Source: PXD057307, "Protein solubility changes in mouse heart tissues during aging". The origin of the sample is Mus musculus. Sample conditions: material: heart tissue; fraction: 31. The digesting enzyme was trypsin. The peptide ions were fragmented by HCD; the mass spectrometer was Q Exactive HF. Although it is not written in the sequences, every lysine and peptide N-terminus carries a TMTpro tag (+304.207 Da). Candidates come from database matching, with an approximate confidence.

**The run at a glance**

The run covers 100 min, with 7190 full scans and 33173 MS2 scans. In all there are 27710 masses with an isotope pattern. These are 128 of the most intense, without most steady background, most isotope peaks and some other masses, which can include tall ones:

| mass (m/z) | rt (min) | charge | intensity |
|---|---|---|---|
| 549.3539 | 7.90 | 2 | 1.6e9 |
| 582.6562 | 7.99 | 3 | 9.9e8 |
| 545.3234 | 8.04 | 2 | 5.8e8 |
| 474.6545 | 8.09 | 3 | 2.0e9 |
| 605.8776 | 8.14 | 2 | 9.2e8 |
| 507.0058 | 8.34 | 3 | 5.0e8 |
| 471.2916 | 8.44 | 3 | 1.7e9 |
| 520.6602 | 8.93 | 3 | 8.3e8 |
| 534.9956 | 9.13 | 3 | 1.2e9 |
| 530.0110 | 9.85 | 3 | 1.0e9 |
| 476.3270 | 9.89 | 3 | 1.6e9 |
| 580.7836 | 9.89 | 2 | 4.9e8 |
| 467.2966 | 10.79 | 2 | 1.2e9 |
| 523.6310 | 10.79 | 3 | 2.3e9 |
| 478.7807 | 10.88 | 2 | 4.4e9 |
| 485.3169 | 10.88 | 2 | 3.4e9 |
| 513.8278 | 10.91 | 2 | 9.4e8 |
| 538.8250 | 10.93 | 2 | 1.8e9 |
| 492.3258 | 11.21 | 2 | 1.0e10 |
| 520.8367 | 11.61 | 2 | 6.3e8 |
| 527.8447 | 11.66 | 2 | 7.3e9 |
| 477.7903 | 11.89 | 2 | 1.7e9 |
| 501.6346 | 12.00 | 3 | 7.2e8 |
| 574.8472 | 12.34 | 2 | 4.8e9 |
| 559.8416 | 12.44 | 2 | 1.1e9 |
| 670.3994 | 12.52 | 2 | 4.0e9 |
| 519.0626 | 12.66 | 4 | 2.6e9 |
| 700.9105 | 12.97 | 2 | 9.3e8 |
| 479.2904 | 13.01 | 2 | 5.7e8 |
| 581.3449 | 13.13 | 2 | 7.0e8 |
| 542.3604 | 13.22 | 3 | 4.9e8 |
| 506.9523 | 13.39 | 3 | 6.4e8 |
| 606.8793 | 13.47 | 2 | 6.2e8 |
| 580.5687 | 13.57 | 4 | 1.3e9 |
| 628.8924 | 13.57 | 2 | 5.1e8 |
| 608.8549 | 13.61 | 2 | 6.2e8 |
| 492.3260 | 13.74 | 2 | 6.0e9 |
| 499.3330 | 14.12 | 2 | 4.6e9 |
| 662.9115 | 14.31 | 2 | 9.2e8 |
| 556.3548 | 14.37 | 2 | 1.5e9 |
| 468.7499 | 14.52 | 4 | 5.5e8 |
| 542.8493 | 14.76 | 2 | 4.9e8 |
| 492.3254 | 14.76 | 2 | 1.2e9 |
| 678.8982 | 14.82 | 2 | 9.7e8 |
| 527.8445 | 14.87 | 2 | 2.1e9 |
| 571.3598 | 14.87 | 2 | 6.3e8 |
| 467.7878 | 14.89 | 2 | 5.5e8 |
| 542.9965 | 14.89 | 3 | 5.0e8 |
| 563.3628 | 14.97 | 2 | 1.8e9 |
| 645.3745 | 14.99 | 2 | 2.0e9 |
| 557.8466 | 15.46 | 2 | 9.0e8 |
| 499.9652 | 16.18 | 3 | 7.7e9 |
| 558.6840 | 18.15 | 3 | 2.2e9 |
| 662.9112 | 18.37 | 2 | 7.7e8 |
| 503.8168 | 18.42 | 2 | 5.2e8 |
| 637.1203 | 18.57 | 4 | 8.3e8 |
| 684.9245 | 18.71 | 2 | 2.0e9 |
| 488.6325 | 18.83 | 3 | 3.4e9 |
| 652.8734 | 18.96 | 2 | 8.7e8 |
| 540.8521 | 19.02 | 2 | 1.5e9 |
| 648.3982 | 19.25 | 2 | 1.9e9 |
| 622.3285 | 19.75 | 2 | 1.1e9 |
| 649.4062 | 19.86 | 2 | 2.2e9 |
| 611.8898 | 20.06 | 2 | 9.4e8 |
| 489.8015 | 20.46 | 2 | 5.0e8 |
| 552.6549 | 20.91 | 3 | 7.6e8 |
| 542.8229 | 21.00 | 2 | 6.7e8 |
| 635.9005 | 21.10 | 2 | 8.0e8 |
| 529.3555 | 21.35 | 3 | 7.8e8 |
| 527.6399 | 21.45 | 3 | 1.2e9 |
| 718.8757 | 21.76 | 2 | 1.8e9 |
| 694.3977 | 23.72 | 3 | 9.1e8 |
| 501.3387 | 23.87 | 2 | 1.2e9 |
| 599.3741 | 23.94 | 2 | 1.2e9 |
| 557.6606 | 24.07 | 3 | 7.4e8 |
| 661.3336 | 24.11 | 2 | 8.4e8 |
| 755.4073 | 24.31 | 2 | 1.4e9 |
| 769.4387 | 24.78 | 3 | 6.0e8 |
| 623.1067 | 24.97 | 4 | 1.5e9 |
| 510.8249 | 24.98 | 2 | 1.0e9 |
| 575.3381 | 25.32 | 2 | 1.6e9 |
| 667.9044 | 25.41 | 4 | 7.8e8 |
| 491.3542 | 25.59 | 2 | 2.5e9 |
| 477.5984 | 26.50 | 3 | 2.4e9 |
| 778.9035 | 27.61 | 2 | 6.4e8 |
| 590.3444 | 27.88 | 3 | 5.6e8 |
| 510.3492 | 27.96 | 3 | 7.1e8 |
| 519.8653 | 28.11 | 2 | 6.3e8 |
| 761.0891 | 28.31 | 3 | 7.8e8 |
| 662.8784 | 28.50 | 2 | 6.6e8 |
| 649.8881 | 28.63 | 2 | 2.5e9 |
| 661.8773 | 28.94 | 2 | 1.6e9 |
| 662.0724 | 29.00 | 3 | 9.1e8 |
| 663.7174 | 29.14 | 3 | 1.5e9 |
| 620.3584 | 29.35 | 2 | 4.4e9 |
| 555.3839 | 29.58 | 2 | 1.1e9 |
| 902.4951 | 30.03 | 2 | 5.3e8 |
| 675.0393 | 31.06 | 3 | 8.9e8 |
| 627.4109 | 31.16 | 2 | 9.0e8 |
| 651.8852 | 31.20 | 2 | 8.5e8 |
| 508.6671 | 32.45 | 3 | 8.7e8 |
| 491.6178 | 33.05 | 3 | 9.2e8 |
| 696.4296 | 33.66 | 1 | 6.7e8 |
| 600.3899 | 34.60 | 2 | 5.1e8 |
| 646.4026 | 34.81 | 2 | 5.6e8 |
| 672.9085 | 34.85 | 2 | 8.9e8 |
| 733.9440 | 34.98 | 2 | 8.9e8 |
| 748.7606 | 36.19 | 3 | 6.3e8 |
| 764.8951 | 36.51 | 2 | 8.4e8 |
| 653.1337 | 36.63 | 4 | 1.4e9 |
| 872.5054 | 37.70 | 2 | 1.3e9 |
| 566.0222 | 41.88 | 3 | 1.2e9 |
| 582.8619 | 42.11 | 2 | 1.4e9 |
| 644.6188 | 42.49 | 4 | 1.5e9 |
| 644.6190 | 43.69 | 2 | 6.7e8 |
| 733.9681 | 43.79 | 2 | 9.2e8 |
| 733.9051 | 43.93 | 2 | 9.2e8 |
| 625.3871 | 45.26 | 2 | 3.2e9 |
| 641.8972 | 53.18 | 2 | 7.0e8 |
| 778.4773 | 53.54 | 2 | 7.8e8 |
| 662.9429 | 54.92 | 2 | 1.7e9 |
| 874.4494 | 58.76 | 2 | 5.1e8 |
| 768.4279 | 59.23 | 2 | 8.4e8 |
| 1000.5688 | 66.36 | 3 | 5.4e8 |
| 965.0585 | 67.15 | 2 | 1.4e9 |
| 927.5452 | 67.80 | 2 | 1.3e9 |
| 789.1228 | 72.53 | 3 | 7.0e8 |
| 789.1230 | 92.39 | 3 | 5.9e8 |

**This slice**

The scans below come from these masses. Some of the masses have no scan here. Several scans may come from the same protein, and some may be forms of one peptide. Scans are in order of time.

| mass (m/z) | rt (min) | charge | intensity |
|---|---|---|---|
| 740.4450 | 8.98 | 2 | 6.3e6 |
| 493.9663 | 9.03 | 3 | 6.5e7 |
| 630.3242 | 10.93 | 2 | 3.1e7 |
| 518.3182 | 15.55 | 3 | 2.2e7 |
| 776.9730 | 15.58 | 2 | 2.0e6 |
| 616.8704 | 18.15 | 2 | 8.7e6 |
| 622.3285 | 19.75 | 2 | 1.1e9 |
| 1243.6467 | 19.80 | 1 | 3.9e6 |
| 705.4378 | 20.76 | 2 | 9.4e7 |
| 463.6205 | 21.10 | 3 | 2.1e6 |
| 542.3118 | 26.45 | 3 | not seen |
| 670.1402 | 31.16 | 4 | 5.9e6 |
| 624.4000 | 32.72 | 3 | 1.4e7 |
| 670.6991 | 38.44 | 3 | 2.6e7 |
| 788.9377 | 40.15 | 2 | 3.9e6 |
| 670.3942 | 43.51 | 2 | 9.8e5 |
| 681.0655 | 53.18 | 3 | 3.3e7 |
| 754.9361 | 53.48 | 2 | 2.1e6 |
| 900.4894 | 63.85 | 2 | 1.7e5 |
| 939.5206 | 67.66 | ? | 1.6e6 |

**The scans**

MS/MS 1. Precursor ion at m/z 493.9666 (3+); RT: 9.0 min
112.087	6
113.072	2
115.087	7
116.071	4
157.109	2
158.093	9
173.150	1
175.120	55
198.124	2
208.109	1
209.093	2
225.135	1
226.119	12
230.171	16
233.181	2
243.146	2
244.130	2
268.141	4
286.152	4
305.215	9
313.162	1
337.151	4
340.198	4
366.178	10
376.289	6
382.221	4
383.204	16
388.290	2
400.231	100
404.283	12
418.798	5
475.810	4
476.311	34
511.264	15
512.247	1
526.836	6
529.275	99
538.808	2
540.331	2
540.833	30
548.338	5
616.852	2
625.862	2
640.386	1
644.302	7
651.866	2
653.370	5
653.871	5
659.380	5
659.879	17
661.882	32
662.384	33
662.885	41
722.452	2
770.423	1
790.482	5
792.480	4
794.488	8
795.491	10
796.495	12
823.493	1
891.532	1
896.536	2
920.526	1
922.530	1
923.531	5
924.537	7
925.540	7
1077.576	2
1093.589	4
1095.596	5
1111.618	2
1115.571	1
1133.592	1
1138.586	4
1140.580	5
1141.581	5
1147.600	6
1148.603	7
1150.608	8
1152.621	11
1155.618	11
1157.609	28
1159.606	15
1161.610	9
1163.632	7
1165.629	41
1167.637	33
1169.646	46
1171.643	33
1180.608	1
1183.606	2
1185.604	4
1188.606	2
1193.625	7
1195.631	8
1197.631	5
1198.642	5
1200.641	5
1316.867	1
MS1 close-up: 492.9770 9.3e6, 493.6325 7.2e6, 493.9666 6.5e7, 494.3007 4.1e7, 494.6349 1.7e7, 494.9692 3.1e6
ID: VKDEPQR - confident
Protein: Non-histone chromosomal protein HMG-17 (Hmgn2, P09602)
Fragment matches:
- 175.120: y1
- 400.231: y3
- 529.275: y4
- 644.302: y5
- 538.808: y6²⁺
- 404.283: b1
- 418.798: b2²⁺
- 476.311: b3²⁺
- 540.833: b4²⁺
- 157.109: y1-H2O
- 158.093: y1-NH3
- 286.152: y2-NH3
- 382.221: y3-H2O
- 383.204: y3-NH3
- 511.264: y4-H2O
- 512.247: y4-NH3
- 376.289: a1
- 112.087: imm(R-NH3)
- 305.215: cleaved tag

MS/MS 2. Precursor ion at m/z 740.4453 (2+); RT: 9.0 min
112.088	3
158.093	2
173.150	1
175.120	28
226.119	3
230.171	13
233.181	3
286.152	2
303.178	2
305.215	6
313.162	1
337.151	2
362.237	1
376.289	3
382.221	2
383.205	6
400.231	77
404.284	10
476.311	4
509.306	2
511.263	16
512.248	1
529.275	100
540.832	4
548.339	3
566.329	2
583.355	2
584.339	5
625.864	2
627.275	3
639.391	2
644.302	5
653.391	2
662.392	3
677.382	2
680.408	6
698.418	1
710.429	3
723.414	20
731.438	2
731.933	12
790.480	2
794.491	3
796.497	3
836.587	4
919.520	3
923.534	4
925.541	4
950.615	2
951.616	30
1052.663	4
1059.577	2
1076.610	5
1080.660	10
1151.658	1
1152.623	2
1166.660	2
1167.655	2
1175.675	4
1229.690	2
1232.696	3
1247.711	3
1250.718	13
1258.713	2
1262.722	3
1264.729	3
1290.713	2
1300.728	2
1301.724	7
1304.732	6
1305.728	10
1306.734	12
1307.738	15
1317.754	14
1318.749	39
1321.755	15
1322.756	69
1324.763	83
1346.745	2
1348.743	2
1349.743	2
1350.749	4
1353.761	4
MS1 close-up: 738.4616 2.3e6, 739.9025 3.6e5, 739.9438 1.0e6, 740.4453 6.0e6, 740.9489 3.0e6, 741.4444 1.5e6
The same neutral mass as scan 1, in a different charge state and at about the same time. Shared peaks include that scan's b1, b4²⁺, y1, y3, y4 and y5.
ID: VKDEPQR - confident
Protein: Non-histone chromosomal protein HMG-17 (Hmgn2, P09602)
Fragment matches:
- 175.120: y1
- 303.178: y2
- 400.231: y3
- 529.275: y4
- 644.302: y5
- 1076.610: y6
- 404.284: b1
- 836.587: b2
- 951.616: b3
- 1080.660: b4
- 540.832: b4²⁺
- 653.391: b6²⁺
- 158.093: y1-NH3
- 286.152: y2-NH3
- 382.221: y3-H2O
- 383.205: y3-NH3
- 511.263: y4-H2O
- 512.248: y4-NH3
- 627.275: y5-NH3
- 1059.577: y6-NH3
- 376.289: a1
- 1052.663: a4
- 731.438: precursor-H2O²⁺
- 731.933: precursor-NH3²⁺
- 226.119: internal-PQ
- 548.339: internal-KD
- 677.382: internal-KDE
- 112.088: imm(R-NH3)
- 305.215: cleaved tag

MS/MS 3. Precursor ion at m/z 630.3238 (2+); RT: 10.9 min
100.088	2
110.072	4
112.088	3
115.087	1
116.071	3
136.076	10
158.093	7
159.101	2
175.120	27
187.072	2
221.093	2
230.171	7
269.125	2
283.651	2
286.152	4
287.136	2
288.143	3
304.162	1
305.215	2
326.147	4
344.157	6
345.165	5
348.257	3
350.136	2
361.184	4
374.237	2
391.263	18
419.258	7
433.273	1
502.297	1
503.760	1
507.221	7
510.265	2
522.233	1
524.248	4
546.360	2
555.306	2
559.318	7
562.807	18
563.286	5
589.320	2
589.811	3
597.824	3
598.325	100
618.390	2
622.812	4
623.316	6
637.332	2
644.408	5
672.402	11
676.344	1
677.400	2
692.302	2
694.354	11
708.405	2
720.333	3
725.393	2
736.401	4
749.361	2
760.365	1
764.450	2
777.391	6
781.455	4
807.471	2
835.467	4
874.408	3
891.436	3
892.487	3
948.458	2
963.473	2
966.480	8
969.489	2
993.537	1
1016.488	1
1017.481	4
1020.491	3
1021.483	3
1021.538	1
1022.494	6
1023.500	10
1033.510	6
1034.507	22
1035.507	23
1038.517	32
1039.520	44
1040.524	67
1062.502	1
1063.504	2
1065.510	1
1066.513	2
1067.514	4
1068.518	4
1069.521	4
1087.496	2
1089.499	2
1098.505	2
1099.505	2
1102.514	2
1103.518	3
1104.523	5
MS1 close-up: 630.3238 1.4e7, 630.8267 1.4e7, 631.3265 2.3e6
ID: NM[Oxidation]GLYGER - confident
Protein: Aspartate aminotransferase, mitochondrial (Got2, P05202)
Fragment matches:
- 175.120: y1
- 304.162: y2
- 361.184: y3
- 524.248: y4
- 637.332: y5
- 694.354: y6
- 419.258: b1
- 623.316: b3
- 736.401: b4
- 158.093: y1-NH3
- 286.152: y2-H2O
- 287.136: y2-NH3
- 344.157: y3-NH3
- 507.221: y4-NH3
- 676.344: y6-H2O
- 777.391: y7-CH4SO
- 502.297: b2-CH4SO
- 559.318: b3-CH4SO
- 672.402: b4-CH4SO
- 835.467: b5-CH4SO
- 892.487: b6-CH4SO
- 1067.514: b7-H2O
- 391.263: a1
- 708.405: a4
- 598.325: precursor-CH4SO²⁺
- 112.088: imm(R-NH3)
- 136.076: imm(Y)
- 305.215: cleaved tag
- 1068.518: b7-H2O M+1
- 1069.521: b7-H2O M+2

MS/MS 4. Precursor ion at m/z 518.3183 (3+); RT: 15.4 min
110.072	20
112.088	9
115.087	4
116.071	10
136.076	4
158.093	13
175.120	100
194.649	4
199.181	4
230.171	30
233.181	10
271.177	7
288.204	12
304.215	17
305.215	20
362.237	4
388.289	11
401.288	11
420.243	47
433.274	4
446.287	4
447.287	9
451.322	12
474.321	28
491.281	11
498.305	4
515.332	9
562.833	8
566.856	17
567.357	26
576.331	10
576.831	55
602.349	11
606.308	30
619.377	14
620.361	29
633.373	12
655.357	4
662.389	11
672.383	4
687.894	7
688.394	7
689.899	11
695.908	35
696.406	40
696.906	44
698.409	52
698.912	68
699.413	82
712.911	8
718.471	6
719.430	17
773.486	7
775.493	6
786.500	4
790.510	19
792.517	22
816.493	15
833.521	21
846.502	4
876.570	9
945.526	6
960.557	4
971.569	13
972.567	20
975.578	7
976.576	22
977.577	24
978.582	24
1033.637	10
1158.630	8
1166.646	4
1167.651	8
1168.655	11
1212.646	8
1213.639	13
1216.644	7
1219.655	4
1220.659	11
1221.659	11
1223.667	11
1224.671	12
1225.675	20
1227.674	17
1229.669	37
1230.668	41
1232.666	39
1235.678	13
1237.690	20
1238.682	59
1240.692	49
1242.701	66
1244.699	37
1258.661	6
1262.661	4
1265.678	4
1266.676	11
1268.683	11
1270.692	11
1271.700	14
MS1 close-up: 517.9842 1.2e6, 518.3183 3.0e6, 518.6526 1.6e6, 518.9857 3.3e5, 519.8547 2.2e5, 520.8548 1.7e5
ID: DADKNIIR - confident
Protein: Isoleucine--tRNA ligase, cytoplasmic (Iars1, Q8BU30)
Fragment matches:
- 175.120: y1
- 288.204: y2
- 401.288: y3
- 515.332: y4
- 474.321: y5²⁺
- 567.357: y7²⁺
- 420.243: b1
- 491.281: b2
- 606.308: b3
- 576.831: b5²⁺
- 633.373: b6²⁺
- 158.093: y1-NH3
- 271.177: y2-NH3
- 498.305: y4-NH3
- 112.088: imm(R-NH3)
- 305.215: cleaved tag
Probably co-isolated: DVTVPEKR, charge 3, m/z 517.98; its peaks: b3 620.361, b4 719.430, y4 833.521, b6 945.526, y6 1033.637

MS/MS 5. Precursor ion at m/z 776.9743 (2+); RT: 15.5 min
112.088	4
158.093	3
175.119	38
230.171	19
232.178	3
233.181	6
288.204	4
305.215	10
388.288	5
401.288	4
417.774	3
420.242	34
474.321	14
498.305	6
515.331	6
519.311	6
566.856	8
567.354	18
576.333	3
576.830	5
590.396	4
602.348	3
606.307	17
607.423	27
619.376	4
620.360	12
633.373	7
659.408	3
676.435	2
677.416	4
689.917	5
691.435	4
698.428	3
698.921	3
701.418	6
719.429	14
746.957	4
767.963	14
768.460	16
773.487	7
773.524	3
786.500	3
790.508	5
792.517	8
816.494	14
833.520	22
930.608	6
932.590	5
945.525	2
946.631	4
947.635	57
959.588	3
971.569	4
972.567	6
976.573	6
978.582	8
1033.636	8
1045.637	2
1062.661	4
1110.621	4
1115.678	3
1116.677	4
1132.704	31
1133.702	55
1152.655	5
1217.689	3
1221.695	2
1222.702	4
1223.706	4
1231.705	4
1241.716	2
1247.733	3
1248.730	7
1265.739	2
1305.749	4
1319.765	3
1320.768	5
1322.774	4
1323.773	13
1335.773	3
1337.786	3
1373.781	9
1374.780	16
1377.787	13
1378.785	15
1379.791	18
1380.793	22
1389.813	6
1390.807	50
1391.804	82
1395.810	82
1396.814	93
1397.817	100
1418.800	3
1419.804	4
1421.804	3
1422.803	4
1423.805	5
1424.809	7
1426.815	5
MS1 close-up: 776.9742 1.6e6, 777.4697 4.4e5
Same neutral mass as scan 4, in a different charge state and at about the same time. Recurring here: that scan's b5²⁺, b6²⁺, y1, y2, y3, y4, y5²⁺ and y7²⁺.
ID: DADKNIIR - confident
Protein: Isoleucine--tRNA ligase, cytoplasmic (Iars1, Q8BU30)
Fragment matches:
- 175.119: y1
- 288.204: y2
- 401.288: y3
- 515.331: y4
- 947.635: y5
- 474.321: y5²⁺
- 1062.661: y6
- 1133.702: y7
- 567.354: y7²⁺
- 420.242: b1
- 606.307: b3
- 1152.655: b5
- 576.830: b5²⁺
- 1265.739: b6
- 633.373: b6²⁺
- 689.917: b7²⁺
- 158.093: y1-NH3
- 498.305: y4-NH3
- 930.608: y5-NH3
- 1045.637: y6-NH3
- 1116.677: y7-NH3
- 1247.733: b6-H2O
- 767.963: precursor-H2O²⁺
- 768.460: precursor-NH3²⁺
- 619.376: internal-ADK
- 773.524: internal-KNII
- 112.088: imm(R-NH3)
- 305.215: cleaved tag

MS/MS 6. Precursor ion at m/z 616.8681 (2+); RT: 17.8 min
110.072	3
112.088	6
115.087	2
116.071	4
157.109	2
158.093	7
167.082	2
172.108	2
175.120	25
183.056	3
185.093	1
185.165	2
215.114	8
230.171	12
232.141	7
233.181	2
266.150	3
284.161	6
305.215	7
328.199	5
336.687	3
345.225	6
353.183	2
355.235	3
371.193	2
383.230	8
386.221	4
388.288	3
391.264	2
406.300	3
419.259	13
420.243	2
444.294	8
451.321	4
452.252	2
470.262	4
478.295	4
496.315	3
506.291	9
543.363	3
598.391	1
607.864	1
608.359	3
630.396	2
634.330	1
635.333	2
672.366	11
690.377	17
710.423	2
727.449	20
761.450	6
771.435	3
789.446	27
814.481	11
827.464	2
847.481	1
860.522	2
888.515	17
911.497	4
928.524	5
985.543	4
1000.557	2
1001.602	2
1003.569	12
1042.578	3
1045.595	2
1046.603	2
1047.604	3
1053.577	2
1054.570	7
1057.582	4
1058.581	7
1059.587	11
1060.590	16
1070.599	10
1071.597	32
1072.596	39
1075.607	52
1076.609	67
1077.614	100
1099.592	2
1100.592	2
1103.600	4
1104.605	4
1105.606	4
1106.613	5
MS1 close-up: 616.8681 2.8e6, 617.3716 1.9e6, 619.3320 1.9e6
ID: NSPSVVIGR - confident
Protein: Lipoyl amidotransferase LIPT1, mitochondrial (Lipt1, Q8VCM4)
Fragment matches:
- 175.120: y1
- 232.141: y2
- 345.225: y3
- 444.294: y4
- 543.363: y5
- 630.396: y6
- 727.449: y7
- 814.481: y8
- 419.259: b1
- 506.291: b2
- 690.377: b4
- 789.446: b5
- 888.515: b6
- 1001.602: b7
- 157.109: y1-H2O
- 158.093: y1-NH3
- 215.114: y2-NH3
- 328.199: y3-NH3
- 710.423: y7-NH3
- 672.366: b4-H2O
- 771.435: b5-H2O
- 391.264: a1
- 478.295: a2
- 761.450: a5
- 860.522: a6
- 607.864: precursor-H2O²⁺
- 608.359: precursor-NH3²⁺
- 266.150: internal-PSV-H2O
- 284.161: internal-PSV
- 371.193: internal-SPSV
- 383.230: internal-PSVV
- 496.315: internal-PSVVI
- 112.088: imm(R-NH3)
- 305.215: cleaved tag

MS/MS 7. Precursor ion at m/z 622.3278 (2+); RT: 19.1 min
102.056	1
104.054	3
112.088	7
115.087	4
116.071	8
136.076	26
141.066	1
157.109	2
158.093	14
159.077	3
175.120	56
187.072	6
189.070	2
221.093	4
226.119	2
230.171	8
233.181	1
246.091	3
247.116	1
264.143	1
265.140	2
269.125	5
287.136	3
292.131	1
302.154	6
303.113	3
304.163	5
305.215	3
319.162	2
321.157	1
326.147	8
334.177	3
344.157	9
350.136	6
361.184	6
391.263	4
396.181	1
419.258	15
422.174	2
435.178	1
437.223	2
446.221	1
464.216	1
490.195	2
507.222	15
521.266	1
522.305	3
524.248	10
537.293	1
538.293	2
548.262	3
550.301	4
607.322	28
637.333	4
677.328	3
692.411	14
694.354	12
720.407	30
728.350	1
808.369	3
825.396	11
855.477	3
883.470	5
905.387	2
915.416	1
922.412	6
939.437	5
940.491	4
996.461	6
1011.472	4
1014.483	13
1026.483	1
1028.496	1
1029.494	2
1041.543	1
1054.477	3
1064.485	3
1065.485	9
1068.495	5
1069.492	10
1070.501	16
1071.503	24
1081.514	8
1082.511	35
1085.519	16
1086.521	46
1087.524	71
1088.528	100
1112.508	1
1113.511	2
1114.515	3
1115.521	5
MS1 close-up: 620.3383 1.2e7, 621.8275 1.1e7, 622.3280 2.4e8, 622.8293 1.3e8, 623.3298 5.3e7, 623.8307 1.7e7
Against scan 3, this peptide measures about 15.99 Da lighter. Recurring here: scan 3's b1, y1, y2, y3, y4, y5 and y6. Moved by the same mass: scan 3's b3 to 607.322, b4 to 720.407.
ID: NMGLYGER - confident
Protein: Aspartate aminotransferase, mitochondrial (Got2, P05202)
Fragment matches:
- 175.120: y1
- 304.163: y2
- 361.184: y3
- 524.248: y4
- 637.333: y5
- 694.354: y6
- 825.396: y7
- 419.258: b1
- 550.301: b2
- 607.322: b3
- 720.407: b4
- 883.470: b5
- 940.491: b6
- 157.109: y1-H2O
- 158.093: y1-NH3
- 287.136: y2-NH3
- 344.157: y3-NH3
- 507.222: y4-NH3
- 677.328: y6-NH3
- 808.369: y7-NH3
- 391.263: a1
- 522.305: a2
- 692.411: a4
- 855.477: a5
- 302.154: internal-MGL
- 334.177: internal-GLY
- 350.136: internal-YGE
- 102.056: imm(E)
- 104.054: imm(M)
- 112.088: imm(R-NH3)
- 136.076: imm(Y)
- 305.215: cleaved tag

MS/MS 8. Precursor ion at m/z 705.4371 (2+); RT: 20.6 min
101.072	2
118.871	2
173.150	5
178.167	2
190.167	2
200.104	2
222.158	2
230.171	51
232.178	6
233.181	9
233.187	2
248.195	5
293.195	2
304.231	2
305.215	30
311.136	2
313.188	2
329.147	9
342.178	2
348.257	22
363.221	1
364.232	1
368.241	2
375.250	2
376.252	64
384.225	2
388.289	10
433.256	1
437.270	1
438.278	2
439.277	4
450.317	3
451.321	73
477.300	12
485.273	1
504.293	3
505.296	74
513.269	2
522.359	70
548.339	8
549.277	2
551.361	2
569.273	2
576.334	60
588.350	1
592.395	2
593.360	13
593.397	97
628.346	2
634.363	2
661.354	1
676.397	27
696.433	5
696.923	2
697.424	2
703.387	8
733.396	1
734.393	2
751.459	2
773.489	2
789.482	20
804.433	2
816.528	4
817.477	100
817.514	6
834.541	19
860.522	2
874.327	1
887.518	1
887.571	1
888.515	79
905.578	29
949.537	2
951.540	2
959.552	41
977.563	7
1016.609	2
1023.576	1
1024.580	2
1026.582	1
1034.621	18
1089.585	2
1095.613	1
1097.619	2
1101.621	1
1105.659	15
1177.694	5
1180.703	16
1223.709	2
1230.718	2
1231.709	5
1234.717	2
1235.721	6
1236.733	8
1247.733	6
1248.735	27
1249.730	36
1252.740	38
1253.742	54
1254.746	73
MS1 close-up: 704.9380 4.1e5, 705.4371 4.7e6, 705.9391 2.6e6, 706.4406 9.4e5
ID: AEAQIAAK - confident
Protein: Aspartate aminotransferase, mitochondrial (Got2, P05202)
Fragment matches:
- 451.321: y1
- 522.359: y2
- 593.397: y3
- 834.541: y5
- 905.578: y6
- 1034.621: y7
- 376.252: b1
- 505.296: b2
- 576.334: b3
- 817.477: b5
- 888.515: b6
- 959.552: b7
- 817.514: y5-NH3
- 1016.609: y7-H2O
- 348.257: a1
- 477.300: a2
- 548.339: a3
- 789.482: a5
- 860.522: a6
- 696.433: precursor-H2O²⁺
- 696.923: precursor-NH3²⁺
- 200.104: internal-AQ
- 311.136: internal-EAQ-H2O
- 313.188: internal-AQI
- 329.147: internal-EAQ
- 384.225: internal-AQIA
- 101.072: imm(Q)
- 305.215: cleaved tag
- 697.424: precursor-NH3²⁺ M+1

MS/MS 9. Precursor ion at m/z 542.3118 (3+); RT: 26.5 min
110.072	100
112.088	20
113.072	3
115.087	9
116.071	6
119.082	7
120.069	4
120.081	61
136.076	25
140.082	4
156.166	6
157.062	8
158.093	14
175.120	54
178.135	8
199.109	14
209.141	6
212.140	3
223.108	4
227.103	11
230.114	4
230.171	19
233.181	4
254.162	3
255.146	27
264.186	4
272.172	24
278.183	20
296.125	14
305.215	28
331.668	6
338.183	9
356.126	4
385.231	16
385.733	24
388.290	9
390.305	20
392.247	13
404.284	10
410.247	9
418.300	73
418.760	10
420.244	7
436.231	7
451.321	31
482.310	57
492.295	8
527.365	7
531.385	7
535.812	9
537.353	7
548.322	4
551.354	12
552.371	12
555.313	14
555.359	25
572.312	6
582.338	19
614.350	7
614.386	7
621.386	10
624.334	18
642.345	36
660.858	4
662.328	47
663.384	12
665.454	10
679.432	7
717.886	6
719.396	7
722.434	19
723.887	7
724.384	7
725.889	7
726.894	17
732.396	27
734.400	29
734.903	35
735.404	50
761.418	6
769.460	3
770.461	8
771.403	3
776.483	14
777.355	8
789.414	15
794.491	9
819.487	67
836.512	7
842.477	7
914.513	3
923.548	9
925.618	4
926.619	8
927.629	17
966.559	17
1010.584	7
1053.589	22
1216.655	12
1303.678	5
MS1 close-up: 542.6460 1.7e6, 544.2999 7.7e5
ID: SYSFPTRPIPR - confident
Protein: Hypoxia-inducible factor 1-alpha inhibitor (Hif1an, Q8BLR9)
Fragment matches:
- 175.120: y1
- 272.172: y2
- 482.310: y4
- 836.512: y7
- 418.760: y7²⁺
- 492.295: y8²⁺
- 535.812: y9²⁺
- 392.247: b1
- 555.313: b2
- 642.345: b3
- 789.414: b4
- 572.312: b7²⁺
- 158.093: y1-NH3
- 254.162: y2-H2O
- 255.146: y2-NH3
- 621.386: y5-NH3
- 722.434: y6-NH3
- 819.487: y7-NH3
- 410.247: y7-NH3²⁺
- 966.559: y8-NH3
- 1053.589: y9-NH3
- 1216.655: y10-NH3
- 624.334: b3-H2O
- 771.403: b4-H2O
- 614.350: a3
- 761.418: a4
- 112.088: imm(R-NH3)
- 120.081: imm(F)
- 136.076: imm(Y)
- 305.215: cleaved tag

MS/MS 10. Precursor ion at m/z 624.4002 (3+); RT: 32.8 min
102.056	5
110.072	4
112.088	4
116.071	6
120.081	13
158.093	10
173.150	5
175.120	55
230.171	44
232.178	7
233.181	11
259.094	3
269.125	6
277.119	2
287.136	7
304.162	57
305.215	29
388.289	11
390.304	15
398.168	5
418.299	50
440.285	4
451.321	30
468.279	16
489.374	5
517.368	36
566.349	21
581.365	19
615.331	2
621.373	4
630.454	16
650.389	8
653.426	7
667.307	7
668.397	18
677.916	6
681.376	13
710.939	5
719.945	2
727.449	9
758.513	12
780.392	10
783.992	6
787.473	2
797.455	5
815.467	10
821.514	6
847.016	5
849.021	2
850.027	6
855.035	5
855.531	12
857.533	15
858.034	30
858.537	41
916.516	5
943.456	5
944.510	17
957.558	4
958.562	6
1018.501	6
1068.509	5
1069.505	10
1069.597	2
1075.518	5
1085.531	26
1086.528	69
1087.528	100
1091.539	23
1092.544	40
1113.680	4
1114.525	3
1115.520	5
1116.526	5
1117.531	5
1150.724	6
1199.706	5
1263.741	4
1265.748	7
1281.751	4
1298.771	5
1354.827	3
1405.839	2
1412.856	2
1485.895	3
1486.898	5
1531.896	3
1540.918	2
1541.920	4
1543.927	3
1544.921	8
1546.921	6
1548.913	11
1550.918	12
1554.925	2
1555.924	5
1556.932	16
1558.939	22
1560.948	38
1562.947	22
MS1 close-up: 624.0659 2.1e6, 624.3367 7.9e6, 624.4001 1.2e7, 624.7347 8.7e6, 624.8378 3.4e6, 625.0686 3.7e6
ID: LVLQKDDK - confident
Protein: Dynamin-like GTPase OPA1, mitochondrial (Opa1, P58281)
Fragment matches:
- 451.321: y1
- 566.349: y2
- 681.376: y3
- 1113.680: y4
- 621.373: y5²⁺
- 1354.827: y6
- 677.916: y6²⁺
- 727.449: y7²⁺
- 418.299: b1
- 517.368: b2
- 630.454: b3
- 758.513: b4
- 653.426: b6²⁺
- 710.939: b7²⁺
- 390.304: a1
- 489.374: a2
- 305.215: cleaved tag
Probably co-isolated: YISFEER, charge 2, m/z 624.34; its peaks: y1 175.120, y2 304.162, b2 581.365, y5 667.307, b3 668.397, y6 780.392, b4 815.467, b5 944.510

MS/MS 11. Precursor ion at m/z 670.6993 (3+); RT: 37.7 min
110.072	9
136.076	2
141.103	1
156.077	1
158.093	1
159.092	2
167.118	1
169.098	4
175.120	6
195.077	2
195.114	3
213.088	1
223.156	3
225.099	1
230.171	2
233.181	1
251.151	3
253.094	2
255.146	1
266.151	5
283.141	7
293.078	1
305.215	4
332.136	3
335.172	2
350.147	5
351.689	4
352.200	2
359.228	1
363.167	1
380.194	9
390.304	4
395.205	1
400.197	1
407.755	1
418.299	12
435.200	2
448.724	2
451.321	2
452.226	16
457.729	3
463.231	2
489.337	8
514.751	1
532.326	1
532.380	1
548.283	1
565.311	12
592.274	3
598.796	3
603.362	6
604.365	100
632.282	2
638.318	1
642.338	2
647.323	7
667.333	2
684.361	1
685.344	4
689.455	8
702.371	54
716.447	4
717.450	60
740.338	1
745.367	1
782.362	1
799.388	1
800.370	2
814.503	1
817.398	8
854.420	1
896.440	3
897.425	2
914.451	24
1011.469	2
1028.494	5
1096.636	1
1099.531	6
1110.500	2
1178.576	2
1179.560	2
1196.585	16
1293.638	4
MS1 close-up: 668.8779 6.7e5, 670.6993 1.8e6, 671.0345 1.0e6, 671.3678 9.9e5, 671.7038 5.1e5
ID: IADLPPANPDHIGGYR - confident
Protein: Electrogenic aspartate/glutamate antiporter SLC25A12, mitochondrial (Slc25a12, Q8BH59)
Fragment matches:
- 175.120: y1
- 395.205: y3
- 452.226: y4
- 565.311: y5
- 702.371: y6
- 351.689: y6²⁺
- 817.398: y7
- 914.451: y8
- 457.729: y8²⁺
- 1028.494: y9
- 514.751: y9²⁺
- 1099.531: y10
- 1196.585: y11
- 598.796: y11²⁺
- 1293.638: y12
- 647.323: y12²⁺
- 418.299: b1
- 489.337: b2
- 604.365: b3
- 717.450: b4
- 814.503: b5
- 1096.636: b8
- 158.093: y1-NH3
- 435.200: y4-NH3
- 548.283: y5-NH3
- 685.344: y6-NH3
- 799.388: y7-H2O
- 800.370: y7-NH3
- 400.197: y7-H2O²⁺
- 896.440: y8-H2O
- 897.425: y8-NH3
- 448.724: y8-H2O²⁺
- 1011.469: y9-NH3
- 1178.576: y11-H2O
- 1179.560: y11-NH3
- 638.318: y12-H2O²⁺
- 390.304: a1
- 689.455: a4
- 141.103: internal-PA-CO
- 167.118: internal-PP-CO
- 169.098: internal-PA
- 195.114: internal-PP
- 213.088: internal-PD
- 223.156: internal-HI-CO
- 225.099: internal-DH-CO
- 251.151: internal-HI
- 253.094: internal-DH
- 266.151: internal-PPA
- 283.141: internal-PAN
- 350.147: internal-PDH
- 380.194: internal-PPAN
- 463.231: internal-PDHI
- 592.274: internal-PPANPD
- 632.282: internal-PANPDH
- 110.072: imm(H)
- 136.076: imm(Y)
- 305.215: cleaved tag

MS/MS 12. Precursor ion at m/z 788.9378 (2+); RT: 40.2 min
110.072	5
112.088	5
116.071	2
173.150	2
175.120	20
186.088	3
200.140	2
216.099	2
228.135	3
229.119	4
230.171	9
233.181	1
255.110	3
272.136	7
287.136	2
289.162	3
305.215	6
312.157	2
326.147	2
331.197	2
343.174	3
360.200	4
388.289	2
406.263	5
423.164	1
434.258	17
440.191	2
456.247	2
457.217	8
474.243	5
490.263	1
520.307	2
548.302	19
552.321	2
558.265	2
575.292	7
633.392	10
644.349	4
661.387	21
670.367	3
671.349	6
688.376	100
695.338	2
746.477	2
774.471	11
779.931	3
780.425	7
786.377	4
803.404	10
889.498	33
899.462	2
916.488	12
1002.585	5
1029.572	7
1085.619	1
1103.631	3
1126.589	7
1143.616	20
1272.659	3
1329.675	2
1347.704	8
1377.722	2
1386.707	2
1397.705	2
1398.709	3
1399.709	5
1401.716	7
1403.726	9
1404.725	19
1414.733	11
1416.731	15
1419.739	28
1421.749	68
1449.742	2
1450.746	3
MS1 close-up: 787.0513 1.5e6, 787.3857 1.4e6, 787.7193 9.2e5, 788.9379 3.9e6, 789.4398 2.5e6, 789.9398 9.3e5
ID: ENIIDLTNANR - confident
Protein: Major urinary protein 20 (Mup20, Q5FW60)
Fragment matches:
- 175.120: y1
- 289.162: y2
- 360.200: y3
- 474.243: y4
- 575.292: y5
- 688.376: y6
- 803.404: y7
- 916.488: y8
- 1029.572: y9
- 1143.616: y10
- 434.258: b1
- 548.302: b2
- 661.387: b3
- 774.471: b4
- 889.498: b5
- 1002.585: b6
- 1103.631: b7
- 272.136: y2-NH3
- 343.174: y3-NH3
- 457.217: y4-NH3
- 558.265: y5-NH3
- 670.367: y6-H2O
- 671.349: y6-NH3
- 786.377: y7-NH3
- 899.462: y8-NH3
- 1126.589: y10-NH3
- 1085.619: b7-H2O
- 406.263: a1
- 520.307: a2
- 633.392: a3
- 746.477: a4
- 779.931: precursor-H2O²⁺
- 780.425: precursor-NH3²⁺
- 186.088: internal-NA
- 200.140: internal-NI-CO
- 216.099: internal-TN
- 228.135: internal-NI
- 229.119: internal-ID
- 287.136: internal-TNA
- 456.247: internal-NIID
- 112.088: imm(R-NH3)
- 305.215: cleaved tag

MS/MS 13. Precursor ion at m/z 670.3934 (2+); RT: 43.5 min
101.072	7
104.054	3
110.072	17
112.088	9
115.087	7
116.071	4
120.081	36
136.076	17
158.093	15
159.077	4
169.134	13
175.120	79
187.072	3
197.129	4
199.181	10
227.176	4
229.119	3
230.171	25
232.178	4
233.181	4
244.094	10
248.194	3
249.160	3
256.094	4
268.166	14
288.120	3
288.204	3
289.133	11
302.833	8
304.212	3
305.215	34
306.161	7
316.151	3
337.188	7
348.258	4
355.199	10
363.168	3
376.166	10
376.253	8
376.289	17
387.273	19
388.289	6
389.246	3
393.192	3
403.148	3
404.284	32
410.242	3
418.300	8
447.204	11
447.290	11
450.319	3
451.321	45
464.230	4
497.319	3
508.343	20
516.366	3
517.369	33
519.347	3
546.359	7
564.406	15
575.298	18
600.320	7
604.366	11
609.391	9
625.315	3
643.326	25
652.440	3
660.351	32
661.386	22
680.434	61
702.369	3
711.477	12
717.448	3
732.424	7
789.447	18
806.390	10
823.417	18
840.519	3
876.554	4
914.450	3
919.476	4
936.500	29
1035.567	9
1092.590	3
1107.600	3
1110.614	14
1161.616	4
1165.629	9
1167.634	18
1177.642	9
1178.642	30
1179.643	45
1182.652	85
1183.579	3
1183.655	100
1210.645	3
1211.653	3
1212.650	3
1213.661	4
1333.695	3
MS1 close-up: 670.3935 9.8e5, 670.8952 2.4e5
ID: VLYPVASMR - confident
Protein: Myotubularin (Mtm1, Q9Z2C5) (or a close relative)
Fragment matches:
- 175.120: y1
- 306.161: y2
- 393.192: y3
- 464.230: y4
- 660.351: y6
- 823.417: y7
- 936.500: y8
- 404.284: b1
- 517.369: b2
- 680.434: b3
- 876.554: b5
- 158.093: y1-NH3
- 289.133: y2-NH3
- 376.166: y3-NH3
- 447.204: y4-NH3
- 643.326: y6-NH3
- 806.390: y7-NH3
- 919.476: y8-NH3
- 376.289: a1
- 652.440: a3
- 661.386: precursor-H2O²⁺
- 268.166: internal-PVA
- 355.199: internal-PVAS
- 104.054: imm(M)
- 112.088: imm(R-NH3)
- 136.076: imm(Y)
- 305.215: cleaved tag

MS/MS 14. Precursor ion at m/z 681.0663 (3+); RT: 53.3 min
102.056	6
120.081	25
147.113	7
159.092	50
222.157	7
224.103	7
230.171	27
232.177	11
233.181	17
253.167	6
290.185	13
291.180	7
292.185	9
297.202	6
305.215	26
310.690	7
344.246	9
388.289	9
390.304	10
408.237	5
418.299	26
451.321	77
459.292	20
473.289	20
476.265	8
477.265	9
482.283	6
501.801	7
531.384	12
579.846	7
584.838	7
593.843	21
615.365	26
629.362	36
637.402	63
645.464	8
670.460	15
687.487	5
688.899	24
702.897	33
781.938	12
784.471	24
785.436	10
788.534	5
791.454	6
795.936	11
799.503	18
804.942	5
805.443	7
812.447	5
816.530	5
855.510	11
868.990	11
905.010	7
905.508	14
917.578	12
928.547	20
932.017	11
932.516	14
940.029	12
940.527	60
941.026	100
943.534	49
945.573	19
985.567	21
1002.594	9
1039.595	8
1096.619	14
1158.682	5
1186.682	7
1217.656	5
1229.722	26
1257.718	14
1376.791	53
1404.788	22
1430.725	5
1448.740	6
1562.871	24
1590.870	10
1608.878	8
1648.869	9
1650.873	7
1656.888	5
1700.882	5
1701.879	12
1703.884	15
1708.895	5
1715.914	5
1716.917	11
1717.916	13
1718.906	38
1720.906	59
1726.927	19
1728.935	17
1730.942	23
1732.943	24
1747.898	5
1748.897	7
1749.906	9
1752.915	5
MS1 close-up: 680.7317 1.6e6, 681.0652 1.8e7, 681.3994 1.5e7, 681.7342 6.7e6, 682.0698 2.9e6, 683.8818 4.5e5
ID: ILREEGPSAFWK - confident
Protein: Electrogenic aspartate/glutamate antiporter SLC25A12, mitochondrial (Slc25a12, Q8BH59)
Fragment matches:
- 451.321: y1
- 637.402: y2
- 784.471: y3
- 855.510: y4
- 1039.595: y6
- 1096.619: y7
- 812.447: y11²⁺
- 418.299: b1
- 531.384: b2
- 687.487: b3
- 344.246: b3²⁺
- 816.530: b4
- 945.573: b5
- 473.289: b5²⁺
- 1002.594: b6
- 501.801: b6²⁺
- 1186.682: b8
- 593.843: b8²⁺
- 1257.718: b9
- 629.362: b9²⁺
- 1404.788: b10
- 702.897: b10²⁺
- 1590.870: b11
- 795.936: b11²⁺
- 310.690: y2-NH3²⁺
- 670.460: b3-NH3
- 799.503: b4-NH3
- 928.547: b5-NH3
- 985.567: b6-NH3
- 584.838: b8-H2O²⁺
- 390.304: a1
- 788.534: a4
- 917.578: a5
- 1158.682: a8
- 1229.722: a9
- 1376.791: a10
- 1562.871: a11
- 102.056: imm(E)
- 120.081: imm(F)
- 159.092: imm(W)
- 305.215: cleaved tag

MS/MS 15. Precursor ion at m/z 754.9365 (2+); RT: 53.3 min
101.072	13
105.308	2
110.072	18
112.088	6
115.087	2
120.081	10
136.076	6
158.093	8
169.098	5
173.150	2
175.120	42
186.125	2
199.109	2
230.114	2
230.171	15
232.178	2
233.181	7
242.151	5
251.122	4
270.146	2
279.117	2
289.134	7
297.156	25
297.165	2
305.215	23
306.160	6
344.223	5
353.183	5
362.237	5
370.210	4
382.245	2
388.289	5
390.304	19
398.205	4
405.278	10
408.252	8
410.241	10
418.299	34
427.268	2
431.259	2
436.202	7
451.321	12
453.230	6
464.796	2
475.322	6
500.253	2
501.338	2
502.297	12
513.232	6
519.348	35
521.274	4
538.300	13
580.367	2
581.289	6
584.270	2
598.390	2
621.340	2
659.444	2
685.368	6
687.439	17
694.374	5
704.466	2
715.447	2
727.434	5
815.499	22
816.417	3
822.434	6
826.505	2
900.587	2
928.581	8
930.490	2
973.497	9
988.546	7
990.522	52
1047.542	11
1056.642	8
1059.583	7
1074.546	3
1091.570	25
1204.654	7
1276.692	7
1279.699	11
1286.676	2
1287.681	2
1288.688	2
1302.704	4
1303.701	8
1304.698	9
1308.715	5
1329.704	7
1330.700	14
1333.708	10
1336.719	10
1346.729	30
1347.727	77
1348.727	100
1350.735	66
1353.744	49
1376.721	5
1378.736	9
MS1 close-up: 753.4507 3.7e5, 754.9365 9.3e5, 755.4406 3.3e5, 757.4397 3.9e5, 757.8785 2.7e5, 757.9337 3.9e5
ID: LTPAQLQFMR - confident
Protein: Cytochrome c oxidase assembly factor 3 homolog, mitochondrial (Coa3, Q9D2R6)
Fragment matches:
- 175.120: y1
- 306.160: y2
- 453.230: y3
- 581.289: y4
- 694.374: y5
- 822.434: y6
- 990.522: y8
- 1091.570: y9
- 418.299: b1
- 519.348: b2
- 687.439: b4
- 815.499: b5
- 928.581: b6
- 1056.642: b7
- 158.093: y1-NH3
- 289.134: y2-NH3
- 436.202: y3-NH3
- 973.497: y8-NH3
- 1074.546: y9-NH3
- 501.338: b2-H2O
- 598.390: b3-H2O
- 390.304: a1
- 659.444: a4
- 900.587: a6
- 270.146: internal-TPA
- 297.156: internal-PAQ
- 370.210: internal-QLQ
- 398.205: internal-TPAQ
- 410.241: internal-PAQL
- 538.300: internal-PAQLQ
- 685.368: internal-PAQLQF
- 101.072: imm(Q)
- 112.088: imm(R-NH3)
- 120.081: imm(F)
- 305.215: cleaved tag

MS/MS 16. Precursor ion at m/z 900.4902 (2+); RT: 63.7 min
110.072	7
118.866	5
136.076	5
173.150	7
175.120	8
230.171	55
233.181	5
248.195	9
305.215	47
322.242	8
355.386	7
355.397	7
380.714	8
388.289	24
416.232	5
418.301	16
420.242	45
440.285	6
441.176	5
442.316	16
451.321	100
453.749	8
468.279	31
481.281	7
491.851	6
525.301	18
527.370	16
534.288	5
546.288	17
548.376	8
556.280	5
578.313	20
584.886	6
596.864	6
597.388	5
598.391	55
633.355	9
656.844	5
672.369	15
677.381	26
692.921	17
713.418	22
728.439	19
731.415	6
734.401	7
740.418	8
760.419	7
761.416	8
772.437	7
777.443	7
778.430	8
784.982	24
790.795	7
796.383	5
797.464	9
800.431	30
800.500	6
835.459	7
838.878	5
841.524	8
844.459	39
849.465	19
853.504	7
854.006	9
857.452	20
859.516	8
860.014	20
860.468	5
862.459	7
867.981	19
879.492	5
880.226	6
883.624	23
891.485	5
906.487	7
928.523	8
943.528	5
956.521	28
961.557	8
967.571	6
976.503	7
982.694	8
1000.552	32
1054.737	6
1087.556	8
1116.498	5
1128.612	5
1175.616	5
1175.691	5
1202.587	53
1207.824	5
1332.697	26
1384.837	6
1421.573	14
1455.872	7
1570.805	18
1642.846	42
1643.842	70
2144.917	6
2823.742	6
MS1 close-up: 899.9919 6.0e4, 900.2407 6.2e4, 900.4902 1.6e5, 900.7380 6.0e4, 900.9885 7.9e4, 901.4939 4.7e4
ID: YGFQGVMDFK - confident
Protein: Phytanoyl-CoA dioxygenase, peroxisomal (Phyh, O35386)
Fragment matches:
- 451.321: y1
- 598.391: y2
- 713.418: y3
- 844.459: y4
- 943.528: y5
- 1000.552: y6
- 1128.612: y7
- 1332.697: y9
- 468.279: b1
- 525.301: b2
- 672.369: b3
- 800.431: b4
- 857.452: b5
- 956.521: b6
- 1087.556: b7
- 1202.587: b8
- 440.285: a1
- 772.437: a4
- 928.523: a6
- 891.485: precursor-H2O²⁺
- 136.076: imm(Y)
- 305.215: cleaved tag

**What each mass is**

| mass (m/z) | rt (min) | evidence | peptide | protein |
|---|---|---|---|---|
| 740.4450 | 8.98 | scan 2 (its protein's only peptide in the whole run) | VKDEPQR | Hmgn2 (rests on one peptide) |
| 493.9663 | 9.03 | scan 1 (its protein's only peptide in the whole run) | VKDEPQR | Hmgn2 (rests on one peptide) |
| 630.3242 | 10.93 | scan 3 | NM[Oxidation]GLYGER | Got2 |
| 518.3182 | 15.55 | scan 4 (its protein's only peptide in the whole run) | DADKNIIR | Iars1 (rests on one peptide) |
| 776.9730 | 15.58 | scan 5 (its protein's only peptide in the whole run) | DADKNIIR | Iars1 (rests on one peptide) |
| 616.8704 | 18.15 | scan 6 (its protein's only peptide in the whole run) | NSPSVVIGR | Lipt1 (rests on one peptide) |
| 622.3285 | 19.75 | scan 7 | NMGLYGER | Got2 |
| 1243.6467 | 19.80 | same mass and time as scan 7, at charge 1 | NMGLYGER | Got2 |
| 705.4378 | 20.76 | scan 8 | AEAQIAAK | Got2 |
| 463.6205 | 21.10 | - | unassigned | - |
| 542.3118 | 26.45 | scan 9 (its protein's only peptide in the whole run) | SYSFPTRPIPR | Hif1an (rests on one peptide) |
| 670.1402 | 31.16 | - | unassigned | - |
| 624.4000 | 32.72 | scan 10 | LVLQKDDK | Opa1 |
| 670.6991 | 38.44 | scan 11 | IADLPPANPDHIGGYR | Slc25a12 |
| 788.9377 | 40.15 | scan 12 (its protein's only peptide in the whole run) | ENIIDLTNANR | Mup20 (rests on one peptide) |
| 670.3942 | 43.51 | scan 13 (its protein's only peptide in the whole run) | VLYPVASMR | Mtm1 (or a close relative) (rests on one peptide) |
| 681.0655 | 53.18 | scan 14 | ILREEGPSAFWK | Slc25a12 |
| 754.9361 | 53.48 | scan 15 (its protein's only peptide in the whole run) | LTPAQLQFMR | Coa3 (rests on one peptide) |
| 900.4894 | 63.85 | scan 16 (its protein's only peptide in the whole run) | YGFQGVMDFK | Phyh (rests on one peptide) |
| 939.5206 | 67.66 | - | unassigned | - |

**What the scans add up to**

- Scans 3, 7 and 8: 2 peptides of Aspartate aminotransferase, mitochondrial (Got2, P05202). These scans cover residues 83-90 and 280-287 of its 430 residues.
- Scans 11 and 14: 2 peptides of Electrogenic aspartate/glutamate antiporter SLC25A12, mitochondrial (Slc25a12, Q8BH59). These scans cover residues 567-578 and 625-640 of its 677 residues.